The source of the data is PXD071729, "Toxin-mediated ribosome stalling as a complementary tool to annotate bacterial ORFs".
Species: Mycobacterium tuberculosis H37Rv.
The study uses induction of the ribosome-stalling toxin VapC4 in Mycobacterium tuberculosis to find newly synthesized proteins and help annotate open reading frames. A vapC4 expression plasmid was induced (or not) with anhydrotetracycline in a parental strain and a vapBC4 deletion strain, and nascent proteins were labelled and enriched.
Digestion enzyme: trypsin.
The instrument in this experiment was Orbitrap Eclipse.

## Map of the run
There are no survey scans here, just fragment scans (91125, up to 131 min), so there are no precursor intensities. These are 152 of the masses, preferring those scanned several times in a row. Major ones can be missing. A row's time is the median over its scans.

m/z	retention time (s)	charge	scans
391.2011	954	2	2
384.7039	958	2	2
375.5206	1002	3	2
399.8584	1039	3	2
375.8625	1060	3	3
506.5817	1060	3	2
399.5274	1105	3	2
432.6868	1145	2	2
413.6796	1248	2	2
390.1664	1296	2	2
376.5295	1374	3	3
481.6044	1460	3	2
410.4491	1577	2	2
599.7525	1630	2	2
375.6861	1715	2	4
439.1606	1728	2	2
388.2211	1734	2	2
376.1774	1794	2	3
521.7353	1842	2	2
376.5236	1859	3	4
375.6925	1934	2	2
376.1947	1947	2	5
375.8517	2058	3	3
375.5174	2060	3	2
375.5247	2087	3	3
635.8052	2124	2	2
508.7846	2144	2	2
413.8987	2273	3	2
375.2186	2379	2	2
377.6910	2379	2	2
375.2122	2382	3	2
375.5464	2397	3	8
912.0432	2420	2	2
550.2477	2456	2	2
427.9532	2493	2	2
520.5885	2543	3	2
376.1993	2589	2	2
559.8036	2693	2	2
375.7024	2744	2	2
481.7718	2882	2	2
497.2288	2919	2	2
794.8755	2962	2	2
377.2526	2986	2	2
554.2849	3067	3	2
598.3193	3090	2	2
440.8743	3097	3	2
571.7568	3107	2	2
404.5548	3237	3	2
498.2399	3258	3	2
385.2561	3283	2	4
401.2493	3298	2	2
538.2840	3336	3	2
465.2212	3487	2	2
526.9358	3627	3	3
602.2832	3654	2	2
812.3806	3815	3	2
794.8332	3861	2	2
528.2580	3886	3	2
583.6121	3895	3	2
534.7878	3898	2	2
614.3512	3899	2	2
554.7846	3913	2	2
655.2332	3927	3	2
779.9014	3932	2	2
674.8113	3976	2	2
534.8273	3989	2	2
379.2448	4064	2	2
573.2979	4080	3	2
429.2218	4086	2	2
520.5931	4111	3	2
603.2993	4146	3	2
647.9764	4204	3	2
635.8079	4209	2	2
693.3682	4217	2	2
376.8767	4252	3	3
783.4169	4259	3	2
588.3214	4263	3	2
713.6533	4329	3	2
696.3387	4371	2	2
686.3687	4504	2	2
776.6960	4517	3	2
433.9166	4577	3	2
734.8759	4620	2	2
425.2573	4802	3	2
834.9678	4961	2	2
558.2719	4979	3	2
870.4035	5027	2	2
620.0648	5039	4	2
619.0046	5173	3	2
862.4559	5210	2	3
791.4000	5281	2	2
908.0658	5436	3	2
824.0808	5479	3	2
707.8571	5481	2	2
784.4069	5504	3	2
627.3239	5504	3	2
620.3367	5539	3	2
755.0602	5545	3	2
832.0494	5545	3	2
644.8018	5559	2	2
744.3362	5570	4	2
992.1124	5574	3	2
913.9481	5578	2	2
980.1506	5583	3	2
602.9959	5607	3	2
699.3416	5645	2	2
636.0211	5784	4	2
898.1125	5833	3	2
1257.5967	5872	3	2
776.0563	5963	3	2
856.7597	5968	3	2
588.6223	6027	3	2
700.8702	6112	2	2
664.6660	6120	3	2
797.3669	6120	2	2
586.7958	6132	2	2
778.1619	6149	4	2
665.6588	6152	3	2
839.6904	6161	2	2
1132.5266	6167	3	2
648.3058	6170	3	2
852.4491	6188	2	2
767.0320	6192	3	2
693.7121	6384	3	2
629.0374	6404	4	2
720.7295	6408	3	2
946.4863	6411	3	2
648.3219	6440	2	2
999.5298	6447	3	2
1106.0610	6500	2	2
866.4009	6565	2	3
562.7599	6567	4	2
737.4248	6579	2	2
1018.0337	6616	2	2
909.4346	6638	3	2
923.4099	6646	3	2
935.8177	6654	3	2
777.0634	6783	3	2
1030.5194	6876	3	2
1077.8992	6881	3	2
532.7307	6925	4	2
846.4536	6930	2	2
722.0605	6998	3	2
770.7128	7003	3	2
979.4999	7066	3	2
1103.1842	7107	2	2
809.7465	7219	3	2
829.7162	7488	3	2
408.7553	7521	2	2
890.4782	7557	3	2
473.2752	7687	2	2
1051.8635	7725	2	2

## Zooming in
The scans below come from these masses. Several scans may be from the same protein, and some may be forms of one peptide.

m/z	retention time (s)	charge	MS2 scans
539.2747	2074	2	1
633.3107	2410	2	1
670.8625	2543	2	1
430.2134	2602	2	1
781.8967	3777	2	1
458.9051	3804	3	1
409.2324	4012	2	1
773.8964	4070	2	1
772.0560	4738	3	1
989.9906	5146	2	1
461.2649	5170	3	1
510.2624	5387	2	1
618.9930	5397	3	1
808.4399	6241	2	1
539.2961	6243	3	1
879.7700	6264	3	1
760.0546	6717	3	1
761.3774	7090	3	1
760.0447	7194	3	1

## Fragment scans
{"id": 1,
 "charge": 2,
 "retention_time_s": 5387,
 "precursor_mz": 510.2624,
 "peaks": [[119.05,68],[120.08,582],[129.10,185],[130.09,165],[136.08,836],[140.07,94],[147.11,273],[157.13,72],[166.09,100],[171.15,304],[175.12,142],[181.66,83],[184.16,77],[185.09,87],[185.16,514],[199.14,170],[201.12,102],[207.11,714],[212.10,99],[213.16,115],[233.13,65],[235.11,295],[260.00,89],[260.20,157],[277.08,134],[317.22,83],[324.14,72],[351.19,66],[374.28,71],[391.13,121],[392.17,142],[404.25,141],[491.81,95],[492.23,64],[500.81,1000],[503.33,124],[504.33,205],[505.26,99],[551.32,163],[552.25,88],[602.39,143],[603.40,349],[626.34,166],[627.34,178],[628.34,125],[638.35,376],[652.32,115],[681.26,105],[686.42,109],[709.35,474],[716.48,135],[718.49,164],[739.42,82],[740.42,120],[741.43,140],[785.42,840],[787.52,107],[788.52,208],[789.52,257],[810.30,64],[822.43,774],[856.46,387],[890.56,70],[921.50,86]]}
Best match: YAFSFSGLK
ID confidence: 0.99
From: tRNA N6-adenosine threonylcarbamoyltransferase (tsaD, P9WHT7)
Fragment matches: 120.08 (imm. F); 129.10 (y1-H2O); 130.09 (y1-NH3); 136.08 (imm. Y); 147.11 (y1); 207.11 (a2); 235.11 (b2); 260.20 (y2); 317.22 (y3); 404.25 (y4); 551.32 (y5); 638.35 (y6); 785.42 (y7); 856.46 (y8)
Further peaks fit a co-eluting peptide: VVLGFLGC(+57.02)R/2 at m/z 510.79, with 175.12 (y1); 199.14 (b2); 392.17 (y3); 505.26 (y4); 652.32 (y5); 686.42 (b7); 709.35 (y6); 822.43 (y7)

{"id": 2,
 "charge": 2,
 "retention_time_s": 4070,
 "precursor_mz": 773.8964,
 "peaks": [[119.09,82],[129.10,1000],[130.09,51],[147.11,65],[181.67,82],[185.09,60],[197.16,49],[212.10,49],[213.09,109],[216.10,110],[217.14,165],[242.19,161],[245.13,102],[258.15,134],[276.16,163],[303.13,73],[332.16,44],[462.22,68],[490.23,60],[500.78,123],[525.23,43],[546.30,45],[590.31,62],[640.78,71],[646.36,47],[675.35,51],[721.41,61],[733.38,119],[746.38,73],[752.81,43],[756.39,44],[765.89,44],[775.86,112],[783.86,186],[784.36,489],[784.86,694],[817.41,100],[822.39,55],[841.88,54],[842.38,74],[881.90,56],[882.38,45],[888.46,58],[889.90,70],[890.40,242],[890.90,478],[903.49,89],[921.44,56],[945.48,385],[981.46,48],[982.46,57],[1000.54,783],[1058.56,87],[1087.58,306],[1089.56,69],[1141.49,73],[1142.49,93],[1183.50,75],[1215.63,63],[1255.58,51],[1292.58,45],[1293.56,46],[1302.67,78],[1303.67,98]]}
Best match: MLSQSPGLSSAELAR
ID confidence: 0.99
From: HTH-type transcriptional repressor Rv2887 (Rv2887, P9WME9)
Fragment matches: 217.14 (a2); 245.13 (b2); 258.15 (GLS internal); 303.13 (SQS internal); 332.16 (b3); 500.78 (y10++); 733.38 (y7); 903.49 (y9); 1000.54 (y10); 1087.58 (y11); 1215.63 (y12); 1302.67 (y13)

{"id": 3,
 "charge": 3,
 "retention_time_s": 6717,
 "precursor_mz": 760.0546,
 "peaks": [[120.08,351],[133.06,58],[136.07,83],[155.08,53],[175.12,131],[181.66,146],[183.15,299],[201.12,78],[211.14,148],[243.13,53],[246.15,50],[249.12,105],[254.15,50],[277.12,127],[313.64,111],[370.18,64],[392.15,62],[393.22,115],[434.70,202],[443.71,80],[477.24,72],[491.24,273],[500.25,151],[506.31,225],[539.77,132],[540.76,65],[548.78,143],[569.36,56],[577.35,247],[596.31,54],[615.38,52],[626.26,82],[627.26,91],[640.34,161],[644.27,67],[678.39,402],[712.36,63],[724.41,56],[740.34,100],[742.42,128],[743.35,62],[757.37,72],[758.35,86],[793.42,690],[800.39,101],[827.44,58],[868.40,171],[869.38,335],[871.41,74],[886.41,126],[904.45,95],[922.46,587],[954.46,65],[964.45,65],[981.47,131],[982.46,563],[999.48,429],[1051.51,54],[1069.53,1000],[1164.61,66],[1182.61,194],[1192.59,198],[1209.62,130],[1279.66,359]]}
Best match: QAGYSHIELPIFEDTALFAR
ID confidence: 0.99
From: Histidine--tRNA ligase (hisS, P9WFV5)
Fragment matches: 120.08 (imm. F); 136.07 (imm. Y); 175.12 (y1); 183.15 (LP-CO internal); 211.14 (LP internal); 243.13 (IE internal); 246.15 (y2); 249.12 (FE-CO internal); 277.12 (FE internal); 313.64 (b6-H2O++); 370.18 (b7-H2O++); 392.15 (FED internal); 393.22 (y3); 434.70 (b8-H2O++); 443.71 (b8++); 491.24 (b9-H2O++); 500.25 (b9++); 506.31 (y4); 539.77 (b10-H2O++); 548.78 (b10++); 577.35 (y5); 596.31 (b11-H2O++); 626.26 (b6-H2O); 640.34 (y11++); 644.27 (b6); 678.39 (y6); 740.34 (b7-NH3); 757.37 (b7); 793.42 (y7); 868.40 (b8-H2O); 869.38 (b8-NH3); 886.41 (b8); 904.45 (y8-H2O); 922.46 (y8); 981.47 (b9-H2O); 982.46 (b9-NH3); 999.48 (b9); 1051.51 (y9-H2O); 1069.53 (y9); 1164.61 (y10-H2O); 1182.61 (y10); 1192.59 (b11-NH3); 1209.62 (b11); 1279.66 (y11)

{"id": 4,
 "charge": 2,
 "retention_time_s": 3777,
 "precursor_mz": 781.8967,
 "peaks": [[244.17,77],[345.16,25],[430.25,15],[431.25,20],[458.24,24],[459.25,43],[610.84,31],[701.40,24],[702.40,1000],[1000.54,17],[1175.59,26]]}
Best match: M(+15.99)LSQSPGLSSAELAR
ID confidence: 0.60
From: HTH-type transcriptional repressor Rv2887 (Rv2887, P9WME9), if the peptide is right
Fragment matches: 1000.54 (y10)

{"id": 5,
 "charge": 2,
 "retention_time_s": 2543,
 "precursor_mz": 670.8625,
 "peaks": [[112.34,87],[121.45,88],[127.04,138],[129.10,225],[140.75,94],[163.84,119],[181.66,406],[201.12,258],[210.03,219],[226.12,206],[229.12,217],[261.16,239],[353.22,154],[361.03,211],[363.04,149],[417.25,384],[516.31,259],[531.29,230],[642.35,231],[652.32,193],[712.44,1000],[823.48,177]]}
Best match: IDSGQQPVVGVNK
ID confidence: 0.90
From: Probable methylmalonyl-CoA mutase large subunit (mutB, P9WJK5)
Fragment matches: 129.10 (y1-H2O); 201.12 (a2); 226.12 (QP internal); 229.12 (b2); 261.16 (y2); 417.25 (y4); 516.31 (y5); 712.44 (y7)

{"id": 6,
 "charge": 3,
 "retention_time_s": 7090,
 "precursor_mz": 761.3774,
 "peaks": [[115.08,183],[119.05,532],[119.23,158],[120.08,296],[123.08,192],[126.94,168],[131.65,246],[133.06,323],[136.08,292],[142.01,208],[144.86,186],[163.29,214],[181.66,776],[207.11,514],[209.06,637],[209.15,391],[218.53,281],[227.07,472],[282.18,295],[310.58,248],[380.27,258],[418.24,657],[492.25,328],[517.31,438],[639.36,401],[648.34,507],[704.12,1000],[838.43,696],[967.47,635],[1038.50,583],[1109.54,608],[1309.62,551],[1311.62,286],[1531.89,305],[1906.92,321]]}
Best match: AYDGLPALTAAEAAEW(+3.99)MVTAAR
ID confidence: 0.40
From: Fatty acyl-CoA reductase Rv0547c (Rv0547c, O06413), if the peptide is right
Fragment matches: 136.08 (imm. Y); 207.11 (a2); 282.18 (LPA internal); 418.24 (y4); 517.31 (y5); 648.34 (y6); 838.43 (y7); 967.47 (y8); 1038.50 (y9); 1109.54 (y10); 1309.62 (y12)

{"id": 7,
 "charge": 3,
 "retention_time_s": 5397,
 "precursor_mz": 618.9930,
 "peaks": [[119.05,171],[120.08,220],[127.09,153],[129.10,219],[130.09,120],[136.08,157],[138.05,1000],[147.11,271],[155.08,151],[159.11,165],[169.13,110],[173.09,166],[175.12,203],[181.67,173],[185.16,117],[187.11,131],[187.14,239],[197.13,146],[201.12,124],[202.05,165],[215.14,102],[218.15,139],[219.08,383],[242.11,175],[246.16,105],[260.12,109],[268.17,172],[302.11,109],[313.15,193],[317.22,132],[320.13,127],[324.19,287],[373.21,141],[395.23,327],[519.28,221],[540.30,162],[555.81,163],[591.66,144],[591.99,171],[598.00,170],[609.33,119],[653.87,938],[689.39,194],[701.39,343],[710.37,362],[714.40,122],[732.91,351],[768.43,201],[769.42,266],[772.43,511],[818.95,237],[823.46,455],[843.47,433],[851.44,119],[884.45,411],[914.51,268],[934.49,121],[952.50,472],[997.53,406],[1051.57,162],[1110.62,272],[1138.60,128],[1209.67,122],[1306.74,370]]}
Best match: AM(+15.99)TASAPVLLDHLSDVAK
ID confidence: 0.99
From: Histidine--tRNA ligase (hisS, P9WFV5)
Fragment matches: 129.10 (y1-H2O); 130.09 (y1-NH3); 147.11 (y1); 155.08 (b2-CH4SO); 159.11 (y3++); 201.12 (y2-NH3); 218.15 (y2); 219.08 (b2); 242.11 (TAS-H2O internal); 260.12 (TAS internal); 268.17 (APV internal); 302.11 (b3-H2O); 317.22 (y3); 320.13 (b3); 519.28 (y5); 555.81 (y10++); 653.87 (y12++); 689.39 (y13++); 732.91 (y14++); 768.43 (y15++); 769.42 (y7); 818.95 (y16++); 884.45 (y8); 997.53 (y9); 1110.62 (y10); 1306.74 (y12)

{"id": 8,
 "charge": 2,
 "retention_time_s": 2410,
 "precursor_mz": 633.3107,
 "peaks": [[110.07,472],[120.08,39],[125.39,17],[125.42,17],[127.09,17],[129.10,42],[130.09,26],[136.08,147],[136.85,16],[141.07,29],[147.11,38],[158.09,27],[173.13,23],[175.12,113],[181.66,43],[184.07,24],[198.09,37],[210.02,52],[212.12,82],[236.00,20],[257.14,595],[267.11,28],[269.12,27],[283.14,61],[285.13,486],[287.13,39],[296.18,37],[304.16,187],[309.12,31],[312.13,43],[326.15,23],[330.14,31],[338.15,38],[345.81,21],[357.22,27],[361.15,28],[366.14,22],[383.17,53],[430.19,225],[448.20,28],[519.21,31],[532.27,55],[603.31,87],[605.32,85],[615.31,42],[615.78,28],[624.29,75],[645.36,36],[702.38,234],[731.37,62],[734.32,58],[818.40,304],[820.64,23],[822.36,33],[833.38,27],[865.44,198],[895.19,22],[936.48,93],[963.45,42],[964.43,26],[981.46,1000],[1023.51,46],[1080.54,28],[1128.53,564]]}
Best match: GGAGSAYGGNVEVK
ID confidence: 0.99
From: Probable glutamine synthetase GlnA3 (Glutamine synthase) (GS-I) (glnA3, O07752)
Fragment matches: 129.10 (y1-H2O); 130.09 (y1-NH3); 136.08 (imm. Y); 147.11 (y1); 158.09 (a3); 312.13 (b5-H2O); 330.14 (b5); 357.22 (y3-H2O); 383.17 (b6-H2O); 645.36 (y6); 702.38 (y7); 865.44 (y8); 936.48 (y9); 1023.51 (y10); 1080.54 (y11)
Further peaks fit a co-eluting peptide: HFYSQAVEER/2 at m/z 633.30, with 175.12 (y1); 285.13 (b2); 304.16 (y2); 532.27 (y4); 603.31 (y5); 731.37 (y6); 734.32 (b6); 818.40 (y7); 981.46 (y8); 1128.53 (y9)

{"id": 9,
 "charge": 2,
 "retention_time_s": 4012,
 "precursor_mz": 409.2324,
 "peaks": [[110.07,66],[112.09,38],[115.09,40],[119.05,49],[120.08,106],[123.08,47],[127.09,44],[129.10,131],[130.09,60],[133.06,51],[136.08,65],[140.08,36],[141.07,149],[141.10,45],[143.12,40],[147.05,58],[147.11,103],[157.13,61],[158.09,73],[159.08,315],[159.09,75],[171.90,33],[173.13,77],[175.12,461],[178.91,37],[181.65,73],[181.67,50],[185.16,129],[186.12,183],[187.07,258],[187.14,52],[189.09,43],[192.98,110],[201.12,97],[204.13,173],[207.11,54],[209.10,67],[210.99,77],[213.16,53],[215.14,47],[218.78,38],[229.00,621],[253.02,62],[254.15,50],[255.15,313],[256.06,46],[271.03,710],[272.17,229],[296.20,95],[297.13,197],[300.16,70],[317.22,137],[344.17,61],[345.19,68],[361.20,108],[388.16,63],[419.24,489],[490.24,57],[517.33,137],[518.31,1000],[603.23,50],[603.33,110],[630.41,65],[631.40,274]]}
Best match: DAIVFPR
ID confidence: 0.99
From: tRNA N6-adenosine threonylcarbamoyltransferase (tsaD, P9WHT7)
Fragment matches: 112.09 (imm. R-NH3); 120.08 (imm. F); 158.09 (y1-NH3); 159.08 (a2); 175.12 (y1); 185.16 (IV-CO internal); 187.07 (b2); 213.16 (IV internal); 255.15 (y2-NH3); 272.17 (y2); 300.16 (b3); 419.24 (y3); 518.31 (y4); 631.40 (y5)

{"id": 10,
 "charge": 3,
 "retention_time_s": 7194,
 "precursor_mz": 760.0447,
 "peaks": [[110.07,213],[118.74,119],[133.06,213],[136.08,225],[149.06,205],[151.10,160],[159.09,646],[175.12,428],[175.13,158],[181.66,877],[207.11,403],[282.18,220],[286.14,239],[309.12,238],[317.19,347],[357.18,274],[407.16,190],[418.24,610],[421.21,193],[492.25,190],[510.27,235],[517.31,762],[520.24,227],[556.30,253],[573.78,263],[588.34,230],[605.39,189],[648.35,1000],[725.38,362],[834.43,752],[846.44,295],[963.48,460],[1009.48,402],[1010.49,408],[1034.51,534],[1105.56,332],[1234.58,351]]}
Best match: AYDGLPALTAAEAAEWMVTAAR
ID confidence: 0.99
From: Fatty acyl-CoA reductase Rv0547c (Rv0547c, O06413)
Fragment matches: 136.08 (imm. Y); 159.09 (imm. W); 175.12 (y1); 207.11 (a2); 282.18 (LPA internal); 286.14 (DGL internal); 317.19 (y3); 407.16 (b4); 418.24 (y4); 492.25 (a5); 517.31 (y5); 520.24 (b5); 648.35 (y6); 834.43 (y7); 963.48 (y8); 1034.51 (y9); 1105.56 (y10); 1234.58 (y11)

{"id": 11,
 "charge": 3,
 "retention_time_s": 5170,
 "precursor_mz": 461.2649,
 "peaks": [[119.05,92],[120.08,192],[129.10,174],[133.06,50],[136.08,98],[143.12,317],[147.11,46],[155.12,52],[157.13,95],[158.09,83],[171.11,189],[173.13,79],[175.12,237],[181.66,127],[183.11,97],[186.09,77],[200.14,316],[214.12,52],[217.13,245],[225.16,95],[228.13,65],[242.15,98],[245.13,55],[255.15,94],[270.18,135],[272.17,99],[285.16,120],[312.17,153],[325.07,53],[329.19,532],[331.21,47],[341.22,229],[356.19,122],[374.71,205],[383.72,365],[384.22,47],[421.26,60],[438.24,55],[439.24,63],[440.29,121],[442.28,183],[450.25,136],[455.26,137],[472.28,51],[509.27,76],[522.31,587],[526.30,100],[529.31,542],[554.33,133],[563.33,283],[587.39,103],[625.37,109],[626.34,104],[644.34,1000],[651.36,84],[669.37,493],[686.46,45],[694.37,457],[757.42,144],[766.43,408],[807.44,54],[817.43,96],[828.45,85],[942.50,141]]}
Best match: VAVAVNALDSIGPR
ID confidence: 0.99
From: Fatty acyl-CoA reductase Rv0547c (Rv0547c, O06413)
Fragment matches: 143.12 (a2); 158.09 (y1-NH3); 171.11 (b2); 175.12 (y1); 186.09 (NA internal); 214.12 (VN internal); 242.15 (AVA internal); 255.15 (y2-NH3); 270.18 (b3); 272.17 (y2); 285.16 (AVN internal); 312.17 (y3-NH3); 329.19 (y3); 341.22 (b4); 356.19 (AVNA internal); 384.22 (VAVN internal); 440.29 (b5); 442.28 (y4); 455.26 (precursor-H2O+++); 529.31 (y5); 554.33 (b6); 625.37 (b7); 644.34 (y6); 757.42 (y7); 828.45 (y8); 942.50 (y9)

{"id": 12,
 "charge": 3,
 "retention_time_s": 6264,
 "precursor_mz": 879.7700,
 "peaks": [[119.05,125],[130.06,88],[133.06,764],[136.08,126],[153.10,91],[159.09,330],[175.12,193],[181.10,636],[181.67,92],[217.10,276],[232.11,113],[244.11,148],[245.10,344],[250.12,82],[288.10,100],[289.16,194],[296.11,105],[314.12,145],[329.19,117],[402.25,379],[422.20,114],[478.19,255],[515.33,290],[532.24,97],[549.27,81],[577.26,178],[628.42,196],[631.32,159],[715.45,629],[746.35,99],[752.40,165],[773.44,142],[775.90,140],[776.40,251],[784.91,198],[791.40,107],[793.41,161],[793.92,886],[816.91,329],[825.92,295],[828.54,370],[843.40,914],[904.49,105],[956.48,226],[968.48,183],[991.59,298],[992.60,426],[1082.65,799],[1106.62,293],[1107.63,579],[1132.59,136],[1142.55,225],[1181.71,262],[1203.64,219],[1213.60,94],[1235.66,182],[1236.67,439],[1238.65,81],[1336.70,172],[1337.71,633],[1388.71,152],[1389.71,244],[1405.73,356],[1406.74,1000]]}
Best match: ALTVTTDPPVEGGWAWLPDEAQGAR
ID confidence: 0.90
From: L,D-transpeptidase 5 (lprQ, P9WKV3)
Fragment matches: 159.09 (imm. W); 175.12 (y1); 422.20 (y8++); 631.32 (y6); 746.35 (y7); 843.40 (y8); 956.48 (y9); 968.48 (y18++); 1142.55 (y10); 1213.60 (y11)
Further peaks fit a co-eluting peptide: DGYAAVVPVLPLSDTIK/2 at m/z 879.49, with 478.19 (b5); 577.26 (b6); 773.44 (y7); 1082.65 (y10); 1181.71 (y11)

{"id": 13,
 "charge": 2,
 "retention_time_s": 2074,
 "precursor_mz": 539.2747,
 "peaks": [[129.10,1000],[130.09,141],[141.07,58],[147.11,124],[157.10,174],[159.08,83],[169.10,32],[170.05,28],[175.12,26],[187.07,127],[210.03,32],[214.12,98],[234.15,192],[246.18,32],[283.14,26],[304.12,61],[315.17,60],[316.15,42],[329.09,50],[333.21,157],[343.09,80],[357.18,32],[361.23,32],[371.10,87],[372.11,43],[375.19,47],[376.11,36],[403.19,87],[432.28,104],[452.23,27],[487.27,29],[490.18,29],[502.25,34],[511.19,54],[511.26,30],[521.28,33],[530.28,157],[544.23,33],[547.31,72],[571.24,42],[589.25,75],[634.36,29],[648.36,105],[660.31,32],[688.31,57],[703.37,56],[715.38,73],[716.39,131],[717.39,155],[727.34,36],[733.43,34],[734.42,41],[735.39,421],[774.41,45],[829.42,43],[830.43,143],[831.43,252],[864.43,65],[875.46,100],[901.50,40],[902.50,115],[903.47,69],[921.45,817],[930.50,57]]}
Best match: GVGESTDVVSK
ID confidence: 0.99
From: Histidine--tRNA ligase (hisS, P9WFV5)
Fragment matches: 129.10 (a2); 130.09 (y1-NH3); 147.11 (y1); 157.10 (b2); 159.08 (GE-CO internal); 187.07 (GE internal); 214.12 (b3); 234.15 (y2); 304.12 (STD internal); 316.15 (TDV internal); 333.21 (y3); 403.19 (STDV internal); 432.28 (y4); 452.23 (y9-H2O++); 502.25 (y10-NH3++); 530.28 (y5-NH3); 547.31 (y5); 648.36 (y6); 735.39 (y7); 864.43 (y8); 921.45 (y9)

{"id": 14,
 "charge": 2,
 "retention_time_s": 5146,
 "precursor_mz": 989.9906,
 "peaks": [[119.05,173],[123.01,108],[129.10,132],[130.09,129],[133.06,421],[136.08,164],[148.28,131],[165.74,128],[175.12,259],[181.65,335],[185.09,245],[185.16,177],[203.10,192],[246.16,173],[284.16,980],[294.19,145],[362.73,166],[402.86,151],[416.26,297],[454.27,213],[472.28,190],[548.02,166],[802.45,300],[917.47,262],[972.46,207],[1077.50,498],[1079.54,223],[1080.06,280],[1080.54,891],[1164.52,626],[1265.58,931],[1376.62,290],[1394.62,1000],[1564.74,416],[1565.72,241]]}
Best match: TTVLGIETSC(+57.02)DETGVGIAR
ID confidence: 0.99
From: tRNA N6-adenosine threonylcarbamoyltransferase (tsaD, P9WHT7)
Fragment matches: 175.12 (y1); 185.09 (b2-H2O); 203.10 (b2); 246.16 (y2); 284.16 (b3-H2O); 416.26 (y4); 454.27 (b5-H2O); 472.28 (b5); 802.45 (y8); 917.47 (y9); 1077.50 (y10); 1164.52 (y11); 1265.58 (y12); 1376.62 (y13-H2O); 1394.62 (y13); 1564.74 (y15)

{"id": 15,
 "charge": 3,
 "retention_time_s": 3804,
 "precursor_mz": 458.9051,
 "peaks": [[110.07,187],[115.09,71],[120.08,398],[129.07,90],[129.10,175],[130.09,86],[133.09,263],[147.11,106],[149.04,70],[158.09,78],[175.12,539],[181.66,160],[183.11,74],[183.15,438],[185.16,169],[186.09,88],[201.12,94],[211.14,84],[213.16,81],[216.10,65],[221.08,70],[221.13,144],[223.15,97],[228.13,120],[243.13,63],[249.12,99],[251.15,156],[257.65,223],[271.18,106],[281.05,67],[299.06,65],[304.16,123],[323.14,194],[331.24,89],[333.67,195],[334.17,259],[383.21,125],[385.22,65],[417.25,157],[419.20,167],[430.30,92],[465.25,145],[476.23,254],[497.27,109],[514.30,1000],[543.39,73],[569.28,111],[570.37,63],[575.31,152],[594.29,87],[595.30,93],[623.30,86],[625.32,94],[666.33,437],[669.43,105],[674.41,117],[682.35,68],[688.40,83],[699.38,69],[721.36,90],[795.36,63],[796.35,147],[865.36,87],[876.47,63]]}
Best match: LNAEFTGQPIER
ID confidence: 0.99
From: ATP-dependent Clp protease proteolytic subunit 1 (clpP1, P9WPC5)
Fragment matches: 120.08 (imm. F); 158.09 (y1-NH3); 175.12 (y1); 228.13 (b2); 257.65 (y4++); 271.18 (a3); 304.16 (y2); 417.25 (y3); 465.25 (y8-H2O++); 497.27 (y4-NH3); 514.30 (y4); 682.35 (y6-NH3); 699.38 (y6)

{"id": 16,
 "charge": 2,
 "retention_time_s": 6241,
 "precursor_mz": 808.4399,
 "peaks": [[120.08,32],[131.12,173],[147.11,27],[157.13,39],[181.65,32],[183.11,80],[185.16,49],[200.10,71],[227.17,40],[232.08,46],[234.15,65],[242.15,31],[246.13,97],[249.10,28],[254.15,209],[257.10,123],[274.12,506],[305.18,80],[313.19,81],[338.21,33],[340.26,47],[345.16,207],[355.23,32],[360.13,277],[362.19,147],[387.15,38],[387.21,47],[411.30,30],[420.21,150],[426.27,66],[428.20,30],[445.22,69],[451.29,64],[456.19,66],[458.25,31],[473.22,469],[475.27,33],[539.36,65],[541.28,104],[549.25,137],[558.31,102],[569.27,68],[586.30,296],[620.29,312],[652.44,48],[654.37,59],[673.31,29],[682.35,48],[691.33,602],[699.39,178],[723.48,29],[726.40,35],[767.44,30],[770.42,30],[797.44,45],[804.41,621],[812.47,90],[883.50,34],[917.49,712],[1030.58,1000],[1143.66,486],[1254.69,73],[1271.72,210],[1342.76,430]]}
Best match: LC(+57.02)AQILLLAAEDASK
ID confidence: 0.99
From: ATP-dependent Clp protease proteolytic subunit 1 (clpP1, P9WPC5)
Fragment matches: 147.11 (y1); 200.10 (AQ internal); 227.17 (IL internal); 232.08 (C(+57.02)A internal); 234.15 (y2); 242.15 (QI internal); 246.13 (a2); 274.12 (b2); 305.18 (y3); 313.19 (AQI internal); 340.26 (ILL internal); 345.16 (b3); 355.23 (QIL internal); 360.13 (C(+57.02)AQ internal); 387.15 (AAED internal); 411.30 (LLLA internal); 420.21 (y4); 426.27 (AQIL internal); 445.22 (a4); 456.19 (b4-NH3); 473.22 (b4); 549.25 (y5); 558.31 (a5); 569.27 (b5-NH3); 586.30 (b5); 620.29 (y6); 673.31 (y7-H2O); 682.35 (b6-NH3); 691.33 (y7); 699.39 (b6); 804.41 (y8); 812.47 (b7); 917.49 (y9); 1030.58 (y10); 1143.66 (y11); 1254.69 (y12-NH3); 1271.72 (y12); 1342.76 (y13)

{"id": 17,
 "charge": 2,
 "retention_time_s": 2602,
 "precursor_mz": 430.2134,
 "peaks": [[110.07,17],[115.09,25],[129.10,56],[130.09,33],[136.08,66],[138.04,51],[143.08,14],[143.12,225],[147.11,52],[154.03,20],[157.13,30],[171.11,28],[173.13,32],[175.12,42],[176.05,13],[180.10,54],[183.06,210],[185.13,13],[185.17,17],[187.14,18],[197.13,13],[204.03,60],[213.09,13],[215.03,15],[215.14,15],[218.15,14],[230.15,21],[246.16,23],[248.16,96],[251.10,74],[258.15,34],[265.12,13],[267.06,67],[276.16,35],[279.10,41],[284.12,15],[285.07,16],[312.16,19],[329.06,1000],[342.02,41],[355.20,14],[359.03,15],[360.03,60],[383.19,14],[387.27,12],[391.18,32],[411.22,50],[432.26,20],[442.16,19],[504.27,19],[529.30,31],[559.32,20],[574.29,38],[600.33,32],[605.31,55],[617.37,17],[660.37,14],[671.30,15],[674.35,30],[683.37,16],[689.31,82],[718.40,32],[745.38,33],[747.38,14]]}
Best match: GLDYYTK
ID confidence: 0.99
From: Histidine--tRNA ligase (hisS, P9WFV5)
Fragment matches: 129.10 (y1-H2O); 130.09 (y1-NH3); 136.08 (imm. Y); 143.12 (a2); 147.11 (y1); 171.11 (b2); 230.15 (y2-H2O); 248.16 (y2); 258.15 (a3); 411.22 (y3); 442.16 (DYY internal); 574.29 (y4); 671.30 (y5-H2O); 689.31 (y5)

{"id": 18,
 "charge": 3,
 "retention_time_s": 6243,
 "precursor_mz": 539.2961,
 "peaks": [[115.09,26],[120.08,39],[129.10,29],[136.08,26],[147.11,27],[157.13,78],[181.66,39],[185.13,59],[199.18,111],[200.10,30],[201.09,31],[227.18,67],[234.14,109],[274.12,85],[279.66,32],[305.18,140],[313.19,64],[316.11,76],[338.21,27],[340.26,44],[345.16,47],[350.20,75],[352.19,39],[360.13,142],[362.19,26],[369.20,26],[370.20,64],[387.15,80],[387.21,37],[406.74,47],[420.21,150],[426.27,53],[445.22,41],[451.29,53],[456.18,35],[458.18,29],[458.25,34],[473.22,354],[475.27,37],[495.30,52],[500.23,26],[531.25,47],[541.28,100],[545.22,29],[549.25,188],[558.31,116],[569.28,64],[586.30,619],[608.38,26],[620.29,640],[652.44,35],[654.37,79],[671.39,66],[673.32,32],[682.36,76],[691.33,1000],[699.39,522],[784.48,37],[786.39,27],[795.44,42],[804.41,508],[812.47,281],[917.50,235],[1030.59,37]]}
Same neutral mass as scan 16, in a different charge state and at about the same time. The peaks in common include scan 16's y3, y4, y5, y6, y7, y8, y9 and y10.
Best match: LC(+57.02)AQILLLAAEDASK
ID confidence: 0.99
From: ATP-dependent Clp protease proteolytic subunit 1 (clpP1, P9WPC5)
Fragment matches: 129.10 (y1-H2O); 147.11 (y1); 157.13 (LA-CO internal); 185.13 (LA internal); 199.18 (IL-CO internal); 200.10 (AQ internal); 201.09 (AE internal); 227.18 (IL internal); 234.14 (y2); 274.12 (b2); 305.18 (y3); 313.19 (AQI internal); 316.11 (AED internal); 340.26 (ILL internal); 345.16 (b3); 360.13 (C(+57.02)AQ internal); 387.15 (AAED internal); 420.21 (y4); 426.27 (AQIL internal); 445.22 (a4); 473.22 (b4); 531.25 (y5-H2O); 549.25 (y5); 558.31 (a5); 569.28 (b5-NH3); 586.30 (b5); 620.29 (y6); 671.39 (a6); 673.32 (y7-H2O); 682.36 (b6-NH3); 691.33 (y7); 699.39 (b6); 784.48 (a7); 795.44 (b7-NH3); 804.41 (y8); 812.47 (b7); 917.50 (y9); 1030.59 (y10)

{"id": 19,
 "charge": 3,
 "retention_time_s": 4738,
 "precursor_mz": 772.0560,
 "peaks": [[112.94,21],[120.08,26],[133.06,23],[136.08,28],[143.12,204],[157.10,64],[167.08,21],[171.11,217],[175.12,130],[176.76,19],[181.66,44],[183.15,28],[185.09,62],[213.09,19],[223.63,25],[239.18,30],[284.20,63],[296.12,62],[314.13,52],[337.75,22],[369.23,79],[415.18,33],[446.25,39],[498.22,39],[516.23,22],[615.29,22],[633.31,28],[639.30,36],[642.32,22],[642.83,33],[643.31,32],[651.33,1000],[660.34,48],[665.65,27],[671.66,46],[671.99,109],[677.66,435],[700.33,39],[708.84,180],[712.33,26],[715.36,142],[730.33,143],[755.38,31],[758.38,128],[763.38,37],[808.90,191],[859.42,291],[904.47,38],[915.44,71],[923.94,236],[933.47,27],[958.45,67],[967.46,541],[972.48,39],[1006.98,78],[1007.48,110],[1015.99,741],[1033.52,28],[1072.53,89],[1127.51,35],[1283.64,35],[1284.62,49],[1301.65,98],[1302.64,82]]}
Best match: AVLPSETTVDPTQLSDVDRDR
ID confidence: 0.99
From: Probable glutamine synthetase GlnA3 (Glutamine synthase) (GS-I) (glnA3, O07752)
Fragment matches: 143.12 (a2); 157.10 (PS-CO internal); 167.08 (PS-H2O internal); 171.11 (b2); 175.12 (y1); 185.09 (PS internal); 213.09 (DP internal); 223.63 (y3++); 284.20 (b3); 296.12 (PSE-H2O internal); 314.13 (PSE internal); 415.18 (PSET internal); 446.25 (y3); 516.23 (PSETT internal); 642.32 (y11-H2O++); 642.83 (y11-H2O++ 13C); 643.31 (y5-NH3); 651.33 (y11++); 660.34 (y5); 677.66 (y18+++); 700.33 (y12-NH3++); 708.84 (y12++); 715.36 (y19+++); 758.38 (y13++); 808.90 (y14++); 859.42 (y15++); 923.94 (y16++); 958.45 (y8-NH3); 967.46 (y17++); 1006.98 (y18-H2O++); 1007.48 (y18-NH3++); 1015.99 (y18++); 1072.53 (y19++); 1283.64 (y11-H2O); 1284.62 (y11-NH3); 1301.65 (y11)

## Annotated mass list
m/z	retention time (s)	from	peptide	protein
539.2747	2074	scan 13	GVGESTDVVSK	hisS
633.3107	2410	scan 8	GGAGSAYGGNVEVK	glnA3
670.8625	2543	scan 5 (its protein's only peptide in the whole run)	IDSGQQPVVGVNK	mutB (rests on one peptide)
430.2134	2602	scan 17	GLDYYTK	hisS
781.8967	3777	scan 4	M(+15.99)LSQSPGLSSAELAR (uncertain)	Rv2887, if the peptide is right
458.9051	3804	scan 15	LNAEFTGQPIER	clpP1
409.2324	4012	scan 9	DAIVFPR	tsaD
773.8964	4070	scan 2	MLSQSPGLSSAELAR	Rv2887
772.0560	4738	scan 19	AVLPSETTVDPTQLSDVDRDR	glnA3
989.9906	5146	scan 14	TTVLGIETSC(+57.02)DETGVGIAR	tsaD
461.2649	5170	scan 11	VAVAVNALDSIGPR	Rv0547c
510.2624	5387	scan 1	YAFSFSGLK	tsaD
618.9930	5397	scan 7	AM(+15.99)TASAPVLLDHLSDVAK	hisS
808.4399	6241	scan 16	LC(+57.02)AQILLLAAEDASK	clpP1
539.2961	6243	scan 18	LC(+57.02)AQILLLAAEDASK	clpP1
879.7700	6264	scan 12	ALTVTTDPPVEGGWAWLPDEAQGAR	lprQ
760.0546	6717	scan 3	QAGYSHIELPIFEDTALFAR	hisS
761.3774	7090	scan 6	AYDGLPALTAAEAAEW(+3.99)MVTAAR (only a guess)	Rv0547c, if the peptide is right
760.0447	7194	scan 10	AYDGLPALTAAEAAEWMVTAAR	Rv0547c

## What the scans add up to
- Scans 1, 9 and 14: 3 peptides of tRNA N6-adenosine threonylcarbamoyltransferase (tsaD, P9WHT7). These scans cover residues 2-20, 196-202 and 212-220 of its 344 residues.
- Scans 3, 7, 13 and 17: 4 peptides of Histidine--tRNA ligase (hisS, P9WFV5). These scans cover residues 37-67, 217-234 and 260-266 of its 423 residues.
- Scans 8 and 19: 2 peptides of Probable glutamine synthetase GlnA3 (Glutamine synthase) (GS-I) (glnA3, O07752). These scans cover residues 326-339 and 366-386 of its 450 residues.
- Scans 10 and 11: 2 peptides of Fatty acyl-CoA reductase Rv0547c (Rv0547c, O06413). These scans cover residues 235-256 and 266-279 of its 294 residues. Scan 6 may belong here too.
- Scans 15, 16 and 18: 2 peptides of ATP-dependent Clp protease proteolytic subunit 1 (clpP1, P9WPC5). These scans cover residues 44-58 and 153-164 of its 200 residues.